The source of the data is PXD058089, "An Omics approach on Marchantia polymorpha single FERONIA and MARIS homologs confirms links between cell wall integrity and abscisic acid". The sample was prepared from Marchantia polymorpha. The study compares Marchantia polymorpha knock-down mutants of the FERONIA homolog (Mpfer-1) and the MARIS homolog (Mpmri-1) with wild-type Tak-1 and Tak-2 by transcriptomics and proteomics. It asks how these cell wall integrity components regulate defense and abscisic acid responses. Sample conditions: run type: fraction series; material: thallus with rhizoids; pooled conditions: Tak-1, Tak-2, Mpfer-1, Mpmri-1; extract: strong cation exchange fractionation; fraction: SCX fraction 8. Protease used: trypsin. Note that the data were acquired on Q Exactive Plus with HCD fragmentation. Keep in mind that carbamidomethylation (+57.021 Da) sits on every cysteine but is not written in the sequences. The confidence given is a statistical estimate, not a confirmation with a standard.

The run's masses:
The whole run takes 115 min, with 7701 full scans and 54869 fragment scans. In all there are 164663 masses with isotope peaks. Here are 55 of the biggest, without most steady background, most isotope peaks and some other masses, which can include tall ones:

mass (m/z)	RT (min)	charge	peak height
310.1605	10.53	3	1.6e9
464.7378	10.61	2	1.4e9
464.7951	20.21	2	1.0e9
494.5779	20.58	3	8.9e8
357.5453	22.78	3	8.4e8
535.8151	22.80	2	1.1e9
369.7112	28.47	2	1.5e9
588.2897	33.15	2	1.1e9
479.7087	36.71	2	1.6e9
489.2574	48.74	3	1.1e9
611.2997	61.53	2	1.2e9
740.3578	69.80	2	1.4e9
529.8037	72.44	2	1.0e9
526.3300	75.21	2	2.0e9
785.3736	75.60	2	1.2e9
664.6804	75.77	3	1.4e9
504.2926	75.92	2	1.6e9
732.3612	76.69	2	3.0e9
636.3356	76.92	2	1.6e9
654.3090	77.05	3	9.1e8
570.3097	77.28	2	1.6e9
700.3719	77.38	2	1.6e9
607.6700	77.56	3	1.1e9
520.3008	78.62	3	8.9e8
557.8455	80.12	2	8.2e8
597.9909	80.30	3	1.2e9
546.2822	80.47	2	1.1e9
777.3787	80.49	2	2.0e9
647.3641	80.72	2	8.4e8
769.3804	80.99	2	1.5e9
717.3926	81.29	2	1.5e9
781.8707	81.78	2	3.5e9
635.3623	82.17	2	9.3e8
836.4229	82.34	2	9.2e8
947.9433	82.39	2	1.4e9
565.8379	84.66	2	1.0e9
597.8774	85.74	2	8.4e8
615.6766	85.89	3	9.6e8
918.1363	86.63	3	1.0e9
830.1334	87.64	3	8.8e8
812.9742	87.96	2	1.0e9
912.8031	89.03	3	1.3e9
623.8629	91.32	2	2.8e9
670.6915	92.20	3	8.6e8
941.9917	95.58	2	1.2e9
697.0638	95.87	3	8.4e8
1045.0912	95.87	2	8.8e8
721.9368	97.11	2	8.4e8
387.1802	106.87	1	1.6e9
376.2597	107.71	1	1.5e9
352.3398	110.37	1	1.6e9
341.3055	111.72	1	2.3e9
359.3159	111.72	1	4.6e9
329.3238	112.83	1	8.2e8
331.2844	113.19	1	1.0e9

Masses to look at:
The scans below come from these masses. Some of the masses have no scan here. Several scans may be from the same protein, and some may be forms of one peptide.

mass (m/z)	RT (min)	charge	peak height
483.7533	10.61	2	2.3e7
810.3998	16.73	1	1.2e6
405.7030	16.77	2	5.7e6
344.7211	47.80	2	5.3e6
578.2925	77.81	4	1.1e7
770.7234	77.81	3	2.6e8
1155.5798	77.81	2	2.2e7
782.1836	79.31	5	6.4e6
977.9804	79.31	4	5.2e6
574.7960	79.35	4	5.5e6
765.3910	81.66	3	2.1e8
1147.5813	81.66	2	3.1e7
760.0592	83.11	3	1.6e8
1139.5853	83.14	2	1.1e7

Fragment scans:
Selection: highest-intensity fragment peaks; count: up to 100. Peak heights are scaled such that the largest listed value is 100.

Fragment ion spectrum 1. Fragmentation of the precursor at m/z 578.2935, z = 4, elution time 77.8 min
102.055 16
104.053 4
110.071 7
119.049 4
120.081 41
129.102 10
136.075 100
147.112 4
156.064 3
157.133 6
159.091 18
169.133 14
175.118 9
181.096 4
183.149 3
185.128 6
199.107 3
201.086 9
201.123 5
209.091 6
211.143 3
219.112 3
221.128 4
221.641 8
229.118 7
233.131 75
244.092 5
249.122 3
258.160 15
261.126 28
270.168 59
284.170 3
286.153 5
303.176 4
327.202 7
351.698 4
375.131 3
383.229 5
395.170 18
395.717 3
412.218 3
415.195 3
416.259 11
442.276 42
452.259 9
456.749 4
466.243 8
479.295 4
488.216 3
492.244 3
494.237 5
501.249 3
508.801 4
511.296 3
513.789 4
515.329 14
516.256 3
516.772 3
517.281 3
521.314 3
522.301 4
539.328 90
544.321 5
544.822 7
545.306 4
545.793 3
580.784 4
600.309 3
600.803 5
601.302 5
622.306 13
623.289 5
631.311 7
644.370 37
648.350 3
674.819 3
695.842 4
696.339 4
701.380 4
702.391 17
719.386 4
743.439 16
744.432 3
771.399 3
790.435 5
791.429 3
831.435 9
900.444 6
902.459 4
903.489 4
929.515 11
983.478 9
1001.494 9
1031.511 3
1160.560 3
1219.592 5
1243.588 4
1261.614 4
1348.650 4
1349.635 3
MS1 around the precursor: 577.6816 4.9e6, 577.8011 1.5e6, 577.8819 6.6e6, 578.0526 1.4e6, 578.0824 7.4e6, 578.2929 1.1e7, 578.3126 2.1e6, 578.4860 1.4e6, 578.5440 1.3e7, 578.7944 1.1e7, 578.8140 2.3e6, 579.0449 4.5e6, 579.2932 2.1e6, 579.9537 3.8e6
Annotated peaks:
136.075,immonium Y
539.328,y5+
233.131,a2+
270.168,y5++
442.276,y4+
120.081,immonium F
261.126,b2+
702.391,y6+
102.055,immonium E
622.306,b11-H2O++
175.118,y1+
983.478,b17++
201.086,internal-AE
831.435,y7+
221.641,y4++
327.202,internal-PTK
229.118,internal-VE
631.311,b11++
201.123,internal-TV
696.339,b12-NH3++
695.842,b12-H2O++
1261.614,b11+
580.784,b10++
181.096,internal-PT-H2O
522.301,y5-NH3+
221.128,internal-TF-CO
104.053,immonium M
1243.588,b11-H2O+
902.459,y8+
351.698,y6++
199.107,internal-PT
183.149,internal-IP-CO
1160.560,b10+
1031.511,b9+
249.122,internal-TF
219.112,internal-FA
211.143,internal-IP
What it could be:
- M(+15.99)IPTKPM(+15.99)TVETFAEYPPLGR - 99%

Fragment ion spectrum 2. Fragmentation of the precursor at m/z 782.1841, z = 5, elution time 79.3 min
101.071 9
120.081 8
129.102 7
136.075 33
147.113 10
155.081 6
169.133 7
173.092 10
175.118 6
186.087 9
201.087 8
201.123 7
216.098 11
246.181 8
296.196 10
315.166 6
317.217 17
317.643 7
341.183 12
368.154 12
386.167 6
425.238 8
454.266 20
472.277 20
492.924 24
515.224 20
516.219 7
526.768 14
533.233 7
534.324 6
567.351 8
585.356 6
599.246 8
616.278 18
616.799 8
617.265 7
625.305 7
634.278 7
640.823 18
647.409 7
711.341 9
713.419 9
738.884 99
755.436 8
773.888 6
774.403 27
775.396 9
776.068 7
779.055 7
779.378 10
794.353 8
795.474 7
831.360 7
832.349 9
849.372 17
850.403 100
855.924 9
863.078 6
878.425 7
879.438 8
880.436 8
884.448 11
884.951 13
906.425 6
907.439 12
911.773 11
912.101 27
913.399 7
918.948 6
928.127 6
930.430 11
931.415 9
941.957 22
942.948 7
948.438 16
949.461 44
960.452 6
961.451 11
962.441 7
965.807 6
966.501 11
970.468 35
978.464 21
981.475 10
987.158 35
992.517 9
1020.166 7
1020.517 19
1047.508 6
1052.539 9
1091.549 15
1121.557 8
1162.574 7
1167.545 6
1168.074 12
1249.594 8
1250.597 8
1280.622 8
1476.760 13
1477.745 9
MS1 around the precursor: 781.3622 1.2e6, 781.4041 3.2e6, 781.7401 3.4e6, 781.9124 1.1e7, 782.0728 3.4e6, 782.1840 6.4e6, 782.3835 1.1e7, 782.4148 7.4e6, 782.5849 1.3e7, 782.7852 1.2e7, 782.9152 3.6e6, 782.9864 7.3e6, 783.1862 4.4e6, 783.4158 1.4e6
Annotated peaks:
738.884,y13++
949.461,y26+++
987.158,y27+++
970.468,y18++
136.075,immonium Y
912.101,y25+++ isotope
774.403,y14++
492.924,y13+++
941.957,y17++
515.224,b5-H2O+
640.823,y11++
616.278,b6-H2O+
317.217,y3+
849.372,b8+
948.438,b9+
526.768,y9++
884.951,y16++ isotope
1476.760,y13+
368.154,b4-H2O+
1168.074,y22++
216.098,internal-SQ
911.773,y25+++
961.451,y18-H2O++
930.430,b9-H2O+
884.448,y16++
147.113,y1+
173.092,a2+
931.415,b9-NH3+
1052.539,y9+
855.924,y15++
101.071,immonium Q
832.349,b8-NH3+
186.087,internal-AN
201.087,b2+
120.081,immonium F
246.181,y2+
755.436,y7+
425.238,internal-PVLD
533.233,b5+
1020.166,y28+++
831.360,b8-H2O+
129.102,y1-H2O+
779.055,y22+++
634.278,b6+
155.081,internal-PG
386.167,b4+
315.166,internal-SQV
1167.545,y10+
What it could be:
- EAANFTSQVIIM(+15.99)NHPGQIGN(+0.98)GYAPVLDCHTSHIAVK - 80%
- EAANFTSQVIIMNH(+15.99)PGQIGN(+0.98)GYAPVLDCHTSHIAVK - 10%
- EAANFTSQVIIMNHP(+15.99)GQIGN(+0.98)GYAPVLDCHTSHIAVK - 5%
The site of the modification is ambiguous.

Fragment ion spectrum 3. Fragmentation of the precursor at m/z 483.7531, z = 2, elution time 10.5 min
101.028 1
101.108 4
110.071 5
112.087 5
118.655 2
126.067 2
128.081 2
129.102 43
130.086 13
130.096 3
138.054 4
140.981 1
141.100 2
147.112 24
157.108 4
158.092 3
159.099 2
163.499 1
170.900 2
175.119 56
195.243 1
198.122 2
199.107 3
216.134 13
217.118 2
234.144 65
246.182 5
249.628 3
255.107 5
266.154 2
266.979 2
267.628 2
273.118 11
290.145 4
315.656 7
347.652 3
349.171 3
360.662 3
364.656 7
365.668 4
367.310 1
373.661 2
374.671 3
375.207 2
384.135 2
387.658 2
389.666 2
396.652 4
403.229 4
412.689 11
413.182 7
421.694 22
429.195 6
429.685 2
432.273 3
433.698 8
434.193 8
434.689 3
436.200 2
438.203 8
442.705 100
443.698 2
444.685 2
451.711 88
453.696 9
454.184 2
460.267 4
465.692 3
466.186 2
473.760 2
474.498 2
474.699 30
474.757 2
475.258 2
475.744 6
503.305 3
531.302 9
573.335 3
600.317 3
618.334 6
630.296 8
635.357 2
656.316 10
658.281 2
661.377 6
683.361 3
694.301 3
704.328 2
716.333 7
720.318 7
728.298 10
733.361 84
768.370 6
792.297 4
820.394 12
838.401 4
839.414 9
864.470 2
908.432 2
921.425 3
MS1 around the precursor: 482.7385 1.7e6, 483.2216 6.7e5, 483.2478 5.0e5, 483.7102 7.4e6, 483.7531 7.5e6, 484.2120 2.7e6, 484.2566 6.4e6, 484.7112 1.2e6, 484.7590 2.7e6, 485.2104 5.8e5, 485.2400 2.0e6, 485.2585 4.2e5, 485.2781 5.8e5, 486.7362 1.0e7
Annotated peaks:
733.361,b7+
234.144,y2+
129.102,y1-H2O+
147.112,y1+
216.134,y2-H2O+
130.086,y1-NH3+
820.394,b8+
531.302,b5+
716.333,b7-NH3+
618.334,b6+
112.087,immonium R-NH3
460.267,b4+
101.108,immonium K
503.305,a5+
432.273,a4+
349.171,y3+
217.118,y2-NH3+
436.200,y4+
266.154,b5++
What it could be:
- RGFVASDSK - 99%

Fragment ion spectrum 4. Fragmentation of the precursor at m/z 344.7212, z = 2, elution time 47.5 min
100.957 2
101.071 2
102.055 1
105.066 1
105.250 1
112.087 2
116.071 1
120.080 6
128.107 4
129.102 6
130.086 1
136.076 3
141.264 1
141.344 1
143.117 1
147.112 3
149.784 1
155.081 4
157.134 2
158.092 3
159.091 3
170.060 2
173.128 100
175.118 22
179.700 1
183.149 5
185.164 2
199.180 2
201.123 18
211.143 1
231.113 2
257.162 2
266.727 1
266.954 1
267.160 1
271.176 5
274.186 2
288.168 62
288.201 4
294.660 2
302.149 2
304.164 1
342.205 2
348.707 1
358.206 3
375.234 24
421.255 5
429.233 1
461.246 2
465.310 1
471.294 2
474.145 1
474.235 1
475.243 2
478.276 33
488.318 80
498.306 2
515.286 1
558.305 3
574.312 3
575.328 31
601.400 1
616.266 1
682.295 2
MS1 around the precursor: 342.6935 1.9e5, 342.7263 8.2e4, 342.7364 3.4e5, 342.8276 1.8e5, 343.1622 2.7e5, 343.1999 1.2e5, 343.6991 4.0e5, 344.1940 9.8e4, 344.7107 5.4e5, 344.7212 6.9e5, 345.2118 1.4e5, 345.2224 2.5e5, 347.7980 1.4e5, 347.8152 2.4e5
Annotated peaks: nothing assigned
What it could be: not identified

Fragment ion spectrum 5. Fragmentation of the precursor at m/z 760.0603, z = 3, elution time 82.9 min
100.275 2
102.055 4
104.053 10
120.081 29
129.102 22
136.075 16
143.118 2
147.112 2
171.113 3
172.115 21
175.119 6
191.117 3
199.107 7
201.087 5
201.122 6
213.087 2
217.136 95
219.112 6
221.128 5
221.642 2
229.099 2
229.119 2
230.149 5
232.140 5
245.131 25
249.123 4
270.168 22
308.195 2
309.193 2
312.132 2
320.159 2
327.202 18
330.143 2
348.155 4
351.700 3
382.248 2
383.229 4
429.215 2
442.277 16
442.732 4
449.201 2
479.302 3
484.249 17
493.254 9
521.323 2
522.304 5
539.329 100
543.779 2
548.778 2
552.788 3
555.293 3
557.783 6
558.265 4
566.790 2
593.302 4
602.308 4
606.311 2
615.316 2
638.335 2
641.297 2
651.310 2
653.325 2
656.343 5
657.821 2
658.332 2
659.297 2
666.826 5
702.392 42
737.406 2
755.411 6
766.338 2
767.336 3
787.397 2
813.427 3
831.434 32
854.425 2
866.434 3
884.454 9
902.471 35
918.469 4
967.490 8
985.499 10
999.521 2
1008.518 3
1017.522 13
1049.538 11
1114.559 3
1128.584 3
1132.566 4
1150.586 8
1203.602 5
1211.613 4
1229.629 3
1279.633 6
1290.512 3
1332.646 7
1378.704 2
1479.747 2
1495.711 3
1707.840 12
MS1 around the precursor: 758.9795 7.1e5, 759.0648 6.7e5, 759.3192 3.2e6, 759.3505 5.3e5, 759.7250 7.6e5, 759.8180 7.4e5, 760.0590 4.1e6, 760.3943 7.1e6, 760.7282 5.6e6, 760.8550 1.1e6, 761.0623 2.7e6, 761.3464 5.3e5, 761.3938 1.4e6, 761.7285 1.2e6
Compared with scan 1, this peptide measures about 31.99 Da lighter. Recurring here: scan 1's y4+, y4++, y5+, y5++, y6+, y6++, y7+ and y8+. Shifted by that mass, divided by the ion's charge: scan 1's b10+ to 1128.584, b11+ to 1229.629, b11++ to 615.316.
Annotated peaks:
539.329,y5+
217.136,a2+
702.392,y6+
902.471,y8+
831.434,y7+
120.081,immonium F
245.131,b2+
270.168,y5++
327.202,internal-PTK
442.277,y4+
136.075,immonium Y
1017.522,y18++
1707.840,y15+
1049.538,y9+
104.053,immonium M
884.454,y8-H2O+
1150.586,y10+
199.107,internal-PT
175.119,y1+
201.122,internal-TV
219.112,internal-FA
1279.633,y11+
230.149,internal-TK
201.087,internal-AE
522.304,y5-NH3+
221.128,internal-TF-CO
232.140,y2+
656.343,internal-PTKPMT
1132.566,y10-H2O+
918.469,y16++
1211.613,b11-H2O+
442.732,y8-H2O++
102.055,immonium E
249.123,internal-TF
348.155,internal-FAE
351.700,y6++
813.427,y7-H2O+
1229.629,b11+
1008.518,y18-H2O++
171.113,internal-LG
555.293,internal-PTKPM
191.117,internal-FA-CO
1128.584,b10+
566.790,y10-H2O++
229.119,internal-VE
330.143,internal-FAE-H2O
606.311,b11-H2O++
615.316,b11++
309.193,internal-PTK-H2O
449.201,internal-ETFA
143.118,internal-LG-CO
1479.747,y13+
429.215,internal-PMTV
320.159,internal-TFA
1378.704,y12+
854.425,y15++
229.099,internal-PM
221.642,y4++
308.195,internal-PPL
What it could be:
- MIPTKPMTVETFAEYPPLGR - 99%

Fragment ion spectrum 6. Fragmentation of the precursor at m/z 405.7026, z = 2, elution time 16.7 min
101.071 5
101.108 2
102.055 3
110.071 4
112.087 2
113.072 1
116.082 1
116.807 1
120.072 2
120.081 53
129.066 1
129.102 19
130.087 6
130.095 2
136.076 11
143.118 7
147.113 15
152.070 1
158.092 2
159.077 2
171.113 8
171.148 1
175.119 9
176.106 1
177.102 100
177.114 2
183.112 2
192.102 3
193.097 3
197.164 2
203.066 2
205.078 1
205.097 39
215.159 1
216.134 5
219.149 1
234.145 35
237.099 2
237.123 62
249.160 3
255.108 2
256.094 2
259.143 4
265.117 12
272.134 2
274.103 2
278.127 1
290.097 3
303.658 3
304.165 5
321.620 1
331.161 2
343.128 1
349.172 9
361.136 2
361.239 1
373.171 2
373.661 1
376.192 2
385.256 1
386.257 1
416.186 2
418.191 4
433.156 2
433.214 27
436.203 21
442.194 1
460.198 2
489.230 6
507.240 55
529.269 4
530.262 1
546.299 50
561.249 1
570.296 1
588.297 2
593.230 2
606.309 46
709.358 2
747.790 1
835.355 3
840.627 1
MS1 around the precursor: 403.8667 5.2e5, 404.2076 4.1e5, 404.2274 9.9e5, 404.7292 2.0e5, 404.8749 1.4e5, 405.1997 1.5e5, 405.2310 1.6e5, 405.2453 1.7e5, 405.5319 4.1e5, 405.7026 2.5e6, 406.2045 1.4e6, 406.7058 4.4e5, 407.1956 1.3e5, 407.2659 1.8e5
Compared with scan 3, this peptide measures about 156.10 Da lighter. Recurring here: scan 3's y1+, y2+, y3+ and y4+. Shifted by that mass: that scan's b4+ to 304.165 (b3+ here).
Annotated peaks:
177.102,a2+
507.240,y5+
120.081,immonium F
606.309,y6+
205.097,b2+
234.145,y2+
436.203,y4+
129.102,y1-H2O+
147.113,y1+
349.172,y3+
171.113,internal-VA
143.118,internal-VA-CO
130.087,y1-NH3+
489.230,y5-H2O+
304.165,b3+
216.134,y2-H2O+
418.191,y4-H2O+
303.658,y6++
290.097,internal-SDS
588.297,y6-H2O+
373.171,internal-VASD
361.136,internal-ASDS
101.108,immonium K
274.103,internal-ASD
159.077,internal-AS
203.066,internal-SD
331.161,y3-H2O+
256.094,internal-ASD-H2O
What it could be:
- GFVASDSK - 99%

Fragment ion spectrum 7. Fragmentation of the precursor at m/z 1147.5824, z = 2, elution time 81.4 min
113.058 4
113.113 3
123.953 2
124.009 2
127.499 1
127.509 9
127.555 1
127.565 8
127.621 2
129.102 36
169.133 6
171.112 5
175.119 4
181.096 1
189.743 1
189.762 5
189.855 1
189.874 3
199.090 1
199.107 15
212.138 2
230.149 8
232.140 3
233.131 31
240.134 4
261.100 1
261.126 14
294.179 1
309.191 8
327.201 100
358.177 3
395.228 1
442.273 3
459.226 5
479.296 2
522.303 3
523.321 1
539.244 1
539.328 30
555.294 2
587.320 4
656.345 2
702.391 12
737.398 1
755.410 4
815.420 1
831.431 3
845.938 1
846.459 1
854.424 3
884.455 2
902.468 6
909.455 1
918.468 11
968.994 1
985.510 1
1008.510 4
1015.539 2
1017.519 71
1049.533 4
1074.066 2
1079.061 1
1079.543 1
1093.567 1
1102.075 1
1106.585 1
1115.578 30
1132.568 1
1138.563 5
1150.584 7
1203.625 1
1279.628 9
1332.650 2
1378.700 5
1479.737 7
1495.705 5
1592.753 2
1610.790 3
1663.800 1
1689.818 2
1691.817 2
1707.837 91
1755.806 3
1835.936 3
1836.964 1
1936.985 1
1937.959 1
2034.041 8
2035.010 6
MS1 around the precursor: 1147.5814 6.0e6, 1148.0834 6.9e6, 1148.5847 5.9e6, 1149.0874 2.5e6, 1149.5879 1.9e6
Against scan 1, this peptide measures about 15.99 Da lighter. Shared peaks include that scan's b2+, y1+, y4+, y5+, y6+, y7+ and y8+. Moved by the same mass: scan 1's b9+ to 1015.539.
Annotated peaks:
327.201,internal-PTK
1707.837,y15+
1017.519,y18++
233.131,a2+
539.328,y5+
1115.578,p-CH4SO++
199.107,internal-PT
261.126,b2+
702.391,y6+
918.468,y16++
1279.628,y11+
2034.041,y18+
230.149,internal-TK
309.191,internal-PTK-H2O
1150.584,y10+
1479.737,y13+
902.468,y8+
1378.700,y12+
1138.563,p-H2O++
459.226,b4+
171.112,internal-LG
1008.510,y18-H2O++
1049.533,y9+
587.320,b5+
175.119,y1+
232.140,y2+
522.303,y5-NH3+
831.431,y7+
1755.806,b15+
1610.790,y14+
442.273,y4+
358.177,b3+
854.424,y15++
1835.936,y16+
555.294,internal-PTKPM
656.345,internal-PTKPMT
884.455,y8-H2O+
1592.753,b14+
1015.539,b9+
1074.066,y19++
1689.818,y15-H2O+
212.138,internal-TK-H2O
968.994,y17++
294.179,b3-CH4SO+
523.321,b5-CH4SO+
181.096,internal-PT-H2O
909.455,y16-H2O++
395.228,b4-CH4SO+
1132.568,y10-H2O+
1936.985,y17+
815.420,b7+
What it could be:
- M(+15.99)IPTKPMTVETFAEYPPLGR - 99%

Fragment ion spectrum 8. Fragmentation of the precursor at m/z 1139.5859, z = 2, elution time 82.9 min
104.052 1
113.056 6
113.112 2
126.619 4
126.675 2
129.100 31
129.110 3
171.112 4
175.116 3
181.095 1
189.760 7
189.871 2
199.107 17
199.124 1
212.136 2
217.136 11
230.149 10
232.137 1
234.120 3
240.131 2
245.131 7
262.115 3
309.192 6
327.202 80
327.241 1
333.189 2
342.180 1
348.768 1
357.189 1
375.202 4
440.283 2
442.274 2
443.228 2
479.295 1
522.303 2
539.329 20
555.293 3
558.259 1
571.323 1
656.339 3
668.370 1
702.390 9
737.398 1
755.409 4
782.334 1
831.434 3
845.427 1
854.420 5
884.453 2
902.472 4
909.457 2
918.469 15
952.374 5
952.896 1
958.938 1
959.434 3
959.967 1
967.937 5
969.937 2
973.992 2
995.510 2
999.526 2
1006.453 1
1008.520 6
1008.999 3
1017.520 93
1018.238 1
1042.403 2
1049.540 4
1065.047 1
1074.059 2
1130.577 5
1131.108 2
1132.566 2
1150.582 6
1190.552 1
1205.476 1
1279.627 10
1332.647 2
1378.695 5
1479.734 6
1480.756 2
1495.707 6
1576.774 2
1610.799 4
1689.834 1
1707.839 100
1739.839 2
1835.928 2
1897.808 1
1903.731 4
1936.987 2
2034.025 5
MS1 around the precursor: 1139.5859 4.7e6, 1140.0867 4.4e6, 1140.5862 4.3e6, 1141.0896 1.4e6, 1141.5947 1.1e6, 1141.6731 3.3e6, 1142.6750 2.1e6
Same neutral mass as scan 5, at another charge and at about the same time. Shared peaks include that scan's y10+, y11+, y12+, y13+, y15+, y15++, y16++ and y18++.
Annotated peaks:
1707.839,y15+
1017.520,y18++
327.202,internal-PTK
539.329,y5+
199.107,internal-PT
918.469,y16++
217.136,a2+
1279.627,y11+
230.149,internal-TK
702.390,y6+
245.131,b2+
1479.734,y13+
1150.582,y10+
1008.520,y18-H2O++
309.192,internal-PTK-H2O
2034.025,y18+
1130.577,p-H2O++
1378.695,y12+
854.420,y15++
1049.540,y9+
902.472,y8+
171.112,internal-LG
1610.799,y14+
555.293,internal-PTKPM
831.434,y7+
175.116,y1+
656.339,internal-PTKPMT
1008.999,y18-NH3++
1835.928,y16+
1936.987,y17+
1132.566,y10-H2O+
440.283,internal-IPTK
909.457,y16-H2O++
1074.059,y19++
522.303,y5-NH3+
442.274,y4+
884.453,y8-H2O+
1739.839,b15+
443.228,b4+
212.136,internal-TK-H2O
999.526,b9+
1576.774,b14+
232.137,y2+
668.370,b6+
845.427,y15-H2O++
1689.834,y15-H2O+
571.323,b5+
342.180,b3+
558.259,internal-PMTVE
1065.047,y19-H2O++
181.095,internal-PT-H2O
104.052,immonium M
What it could be:
- MIPTKPMTVETFAEYPPLGR - 99%

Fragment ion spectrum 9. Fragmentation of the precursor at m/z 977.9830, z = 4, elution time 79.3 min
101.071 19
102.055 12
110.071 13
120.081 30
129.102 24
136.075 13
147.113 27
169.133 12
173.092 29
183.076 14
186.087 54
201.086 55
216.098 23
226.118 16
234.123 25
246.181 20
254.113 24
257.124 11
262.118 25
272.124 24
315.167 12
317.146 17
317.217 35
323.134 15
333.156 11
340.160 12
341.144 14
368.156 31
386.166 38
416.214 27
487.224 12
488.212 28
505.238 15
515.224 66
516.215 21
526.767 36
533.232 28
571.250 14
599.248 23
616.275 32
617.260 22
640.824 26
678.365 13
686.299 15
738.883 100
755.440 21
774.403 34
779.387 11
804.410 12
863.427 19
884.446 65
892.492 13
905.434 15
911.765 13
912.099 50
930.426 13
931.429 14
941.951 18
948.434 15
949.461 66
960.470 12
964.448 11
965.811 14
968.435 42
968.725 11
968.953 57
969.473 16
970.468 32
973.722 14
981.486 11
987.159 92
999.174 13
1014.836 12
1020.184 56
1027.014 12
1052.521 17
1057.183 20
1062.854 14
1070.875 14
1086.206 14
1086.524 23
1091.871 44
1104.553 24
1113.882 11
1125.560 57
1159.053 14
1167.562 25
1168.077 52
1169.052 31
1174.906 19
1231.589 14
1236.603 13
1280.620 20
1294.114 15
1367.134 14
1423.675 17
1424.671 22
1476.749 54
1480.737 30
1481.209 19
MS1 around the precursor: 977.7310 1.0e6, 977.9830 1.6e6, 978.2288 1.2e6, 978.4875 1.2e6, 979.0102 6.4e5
Annotated peaks:
738.883,y13++
987.159,y27+++
949.461,y26+++
515.224,b5-H2O+
884.446,y16++
1125.560,y31+++
1020.184,y28+++
201.086,b2+
1476.749,y13+
186.087,internal-AN
1168.077,y22++
912.099,y25+++ isotope
1091.871,y30+++
386.166,b4+
526.767,y9++
317.217,y3+
774.403,y14++
616.275,b6-H2O+
970.468,y18++
368.156,b4-H2O+
120.081,immonium F
173.092,a2+
533.232,b5+
147.113,y1+
416.214,internal-TSQV
640.824,y11++
234.123,internal-NF-CO
1167.562,y10+
262.118,internal-NF
272.124,b3+
129.102,y1-H2O+
254.113,b3-H2O+
216.098,internal-SQ
617.260,b6-NH3+
516.215,b5-NH3+
755.440,y7+
246.181,y2+
1280.620,y11+
101.071,immonium Q
941.951,y17++
317.146,internal-TSQ
1423.675,y26++
1052.521,y9+
505.238,a5+
948.434,b9+
1062.854,y29+++
1159.053,y22-H2O++
931.429,b9-NH3+
183.076,b2-H2O+
1367.134,y25++
892.492,y8+
136.075,immonium Y
911.765,y25+++
1236.603,y23++
110.071,immonium H
930.426,b9-H2O+
1027.014,y19++
315.167,internal-SQV
102.055,a1+
333.156,internal-ANF
257.124,internal-AAN
What it could be:
- EAANFTSQVIIM(+15.99)NHPGQIGN(+0.98)GYAPVLDCHTSHIAVK as its M+2 isotope - 90%

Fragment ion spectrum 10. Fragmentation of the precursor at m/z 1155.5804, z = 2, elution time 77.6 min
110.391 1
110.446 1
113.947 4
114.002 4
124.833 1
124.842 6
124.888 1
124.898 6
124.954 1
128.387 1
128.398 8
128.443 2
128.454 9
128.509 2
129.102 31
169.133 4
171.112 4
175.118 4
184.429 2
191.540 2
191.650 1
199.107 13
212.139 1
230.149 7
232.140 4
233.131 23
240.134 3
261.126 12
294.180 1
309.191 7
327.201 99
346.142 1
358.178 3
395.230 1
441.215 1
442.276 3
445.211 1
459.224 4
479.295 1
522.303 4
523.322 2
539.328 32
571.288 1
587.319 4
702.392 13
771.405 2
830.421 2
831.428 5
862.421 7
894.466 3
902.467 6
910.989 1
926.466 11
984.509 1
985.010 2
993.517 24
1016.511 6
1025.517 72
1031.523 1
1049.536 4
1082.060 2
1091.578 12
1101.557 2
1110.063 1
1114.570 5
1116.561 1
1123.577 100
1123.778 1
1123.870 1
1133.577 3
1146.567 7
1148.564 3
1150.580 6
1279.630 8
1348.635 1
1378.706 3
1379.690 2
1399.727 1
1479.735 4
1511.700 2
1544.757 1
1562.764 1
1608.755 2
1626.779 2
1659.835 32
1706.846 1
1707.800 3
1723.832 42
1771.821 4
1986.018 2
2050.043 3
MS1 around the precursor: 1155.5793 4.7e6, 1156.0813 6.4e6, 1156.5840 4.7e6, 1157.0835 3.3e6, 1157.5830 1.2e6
The same neutral mass as scan 1, in a different charge state and at about the same time. Recurring here: that scan's b2+, b9+, y1+, y4+, y5+, y6+, y7+ and y8+.
Annotated peaks:
1123.577,p-CH4SO++
327.201,internal-PTK
1025.517,y18++
1723.832,y15+
539.328,y5+
1659.835,y15-CH4SO+
993.517,y18-CH4SO++
233.131,a2+
702.392,y6+
199.107,internal-PT
261.126,b2+
926.466,y16++
1279.630,y11+
309.191,internal-PTK-H2O
862.421,y15++
230.149,internal-TK
1146.567,p-H2O++
1150.580,y10+
902.467,y8+
1016.511,y18-H2O++
831.428,y7+
171.112,internal-LG
587.319,b5+
175.118,y1+
1049.536,y9+
232.140,y2+
1771.821,b15+
459.224,b4+
522.303,y5-NH3+
442.276,y4+
358.178,b3+
2050.043,y18+
1378.706,y12+
894.466,y16-CH4SO++
1608.755,b14+
1082.060,y19++
830.421,y15-CH4SO++
1986.018,y18-CH4SO+
523.322,b5-CH4SO+
1626.779,y14+
1544.757,b14-CH4SO+
571.288,internal-PTKPM(+15.99)
294.180,b3-CH4SO+
346.142,internal-PM(+15.99)T
212.139,internal-TK-H2O
445.211,internal-PM(+15.99)TV
395.230,b4-CH4SO+
1031.523,b9+
441.215,b4-H2O+
What it could be:
- M(+15.99)IPTKPM(+15.99)TVETFAEYPPLGR - 99%

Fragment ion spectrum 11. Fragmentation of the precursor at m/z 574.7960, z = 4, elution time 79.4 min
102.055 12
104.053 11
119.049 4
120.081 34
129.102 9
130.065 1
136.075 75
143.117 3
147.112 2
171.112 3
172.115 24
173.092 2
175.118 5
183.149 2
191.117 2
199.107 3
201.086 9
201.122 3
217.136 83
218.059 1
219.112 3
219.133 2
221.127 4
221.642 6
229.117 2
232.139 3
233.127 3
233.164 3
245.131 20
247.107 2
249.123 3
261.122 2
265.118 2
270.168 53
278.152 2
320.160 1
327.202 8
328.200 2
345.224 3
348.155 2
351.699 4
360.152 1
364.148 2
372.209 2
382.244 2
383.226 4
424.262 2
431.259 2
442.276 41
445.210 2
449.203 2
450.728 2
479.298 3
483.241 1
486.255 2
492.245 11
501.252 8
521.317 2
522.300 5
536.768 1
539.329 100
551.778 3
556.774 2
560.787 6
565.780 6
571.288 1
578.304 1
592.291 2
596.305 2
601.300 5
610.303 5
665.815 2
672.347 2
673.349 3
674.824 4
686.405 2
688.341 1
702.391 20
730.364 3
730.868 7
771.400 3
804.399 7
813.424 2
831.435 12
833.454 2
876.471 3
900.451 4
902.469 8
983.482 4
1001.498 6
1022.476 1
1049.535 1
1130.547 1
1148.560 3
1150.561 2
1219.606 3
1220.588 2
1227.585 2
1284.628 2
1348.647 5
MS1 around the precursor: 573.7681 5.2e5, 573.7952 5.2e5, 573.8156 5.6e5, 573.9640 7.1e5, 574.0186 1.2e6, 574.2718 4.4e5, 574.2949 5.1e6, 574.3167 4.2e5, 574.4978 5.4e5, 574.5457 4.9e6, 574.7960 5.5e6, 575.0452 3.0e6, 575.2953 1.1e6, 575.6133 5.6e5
Annotated peaks:
539.329,y5+
217.136,a2+
136.075,immonium Y
270.168,y5++
442.276,y4+
120.081,immonium F
245.131,b2+
702.391,y6+
831.435,y7+
102.055,immonium E
104.053,immonium M
201.086,internal-AE
327.202,internal-PTK
902.469,y8+
221.642,y4++
522.300,y5-NH3+
175.118,y1+
221.127,internal-TF-CO
351.699,y6++
143.117,internal-LG-CO
219.112,internal-FA
171.112,internal-LG
201.122,internal-TV
199.107,internal-PT
233.127,internal-YP-CO
249.123,internal-TF
232.139,y2+
345.224,y3+
348.155,internal-M(+15.99)TV
445.210,internal-PM(+15.99)TV
813.424,y7-H2O+
261.122,internal-YP
449.203,internal-ETFA
191.117,internal-FA-CO
364.148,internal-AEY
173.092,internal-AE-CO
229.117,internal-VE
328.200,y3-NH3+
424.262,y4-H2O+
320.160,internal-TFA
1049.535,y9+
571.288,internal-PTKPM(+15.99)
What it could be:
- MIPTKPM(+15.99)TVETFAEYPPLGR as its M+2 isotope - 90%

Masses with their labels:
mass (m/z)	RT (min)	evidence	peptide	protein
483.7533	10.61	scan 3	RGFVASDSK	Elongation factor 1-alpha (A0A176VWX1)
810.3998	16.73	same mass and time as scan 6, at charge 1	GFVASDSK	Elongation factor 1-alpha (A0A176VWX1)
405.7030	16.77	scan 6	GFVASDSK	Elongation factor 1-alpha (A0A176VWX1)
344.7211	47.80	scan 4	unknown	-
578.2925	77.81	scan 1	M(+15.99)IPTKPM(+15.99)TVETFAEYPPLGR	Elongation factor 1-alpha (A0A176VWX1)
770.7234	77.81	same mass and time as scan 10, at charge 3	M(+15.99)IPTKPM(+15.99)TVETFAEYPPLGR	Elongation factor 1-alpha (A0A176VWX1)
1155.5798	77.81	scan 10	M(+15.99)IPTKPM(+15.99)TVETFAEYPPLGR	Elongation factor 1-alpha (A0A176VWX1)
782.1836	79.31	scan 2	EAANFTSQVIIM(+15.99)NHPGQIGN(+0.98)GYAPVLDCHTSHIAVK (site uncertain)	Elongation factor 1-alpha (A0A176VWX1)
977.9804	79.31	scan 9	EAANFTSQVIIM(+15.99)NHPGQIGN(+0.98)GYAPVLDCHTSHIAVK as its M+2 isotope	Elongation factor 1-alpha (A0A176VWX1)
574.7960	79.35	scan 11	MIPTKPM(+15.99)TVETFAEYPPLGR as its M+2 isotope	Elongation factor 1-alpha (A0A176VWX1)
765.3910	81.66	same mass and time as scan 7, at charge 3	M(+15.99)IPTKPMTVETFAEYPPLGR	Elongation factor 1-alpha (A0A176VWX1)
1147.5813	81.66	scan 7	M(+15.99)IPTKPMTVETFAEYPPLGR	Elongation factor 1-alpha (A0A176VWX1)
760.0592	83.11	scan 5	MIPTKPMTVETFAEYPPLGR	Elongation factor 1-alpha (A0A176VWX1)
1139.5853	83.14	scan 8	MIPTKPMTVETFAEYPPLGR	Elongation factor 1-alpha (A0A176VWX1)

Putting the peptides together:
- Scans 1, 2, 3, 5, 6, 7, 8, 9, 10 and 11: 4 peptides of Elongation factor 1-alpha (AXG93_4620s1140, A0A176VWX1). These scans cover residues 310-318, 324-359 and 392-411 of its 447 residues.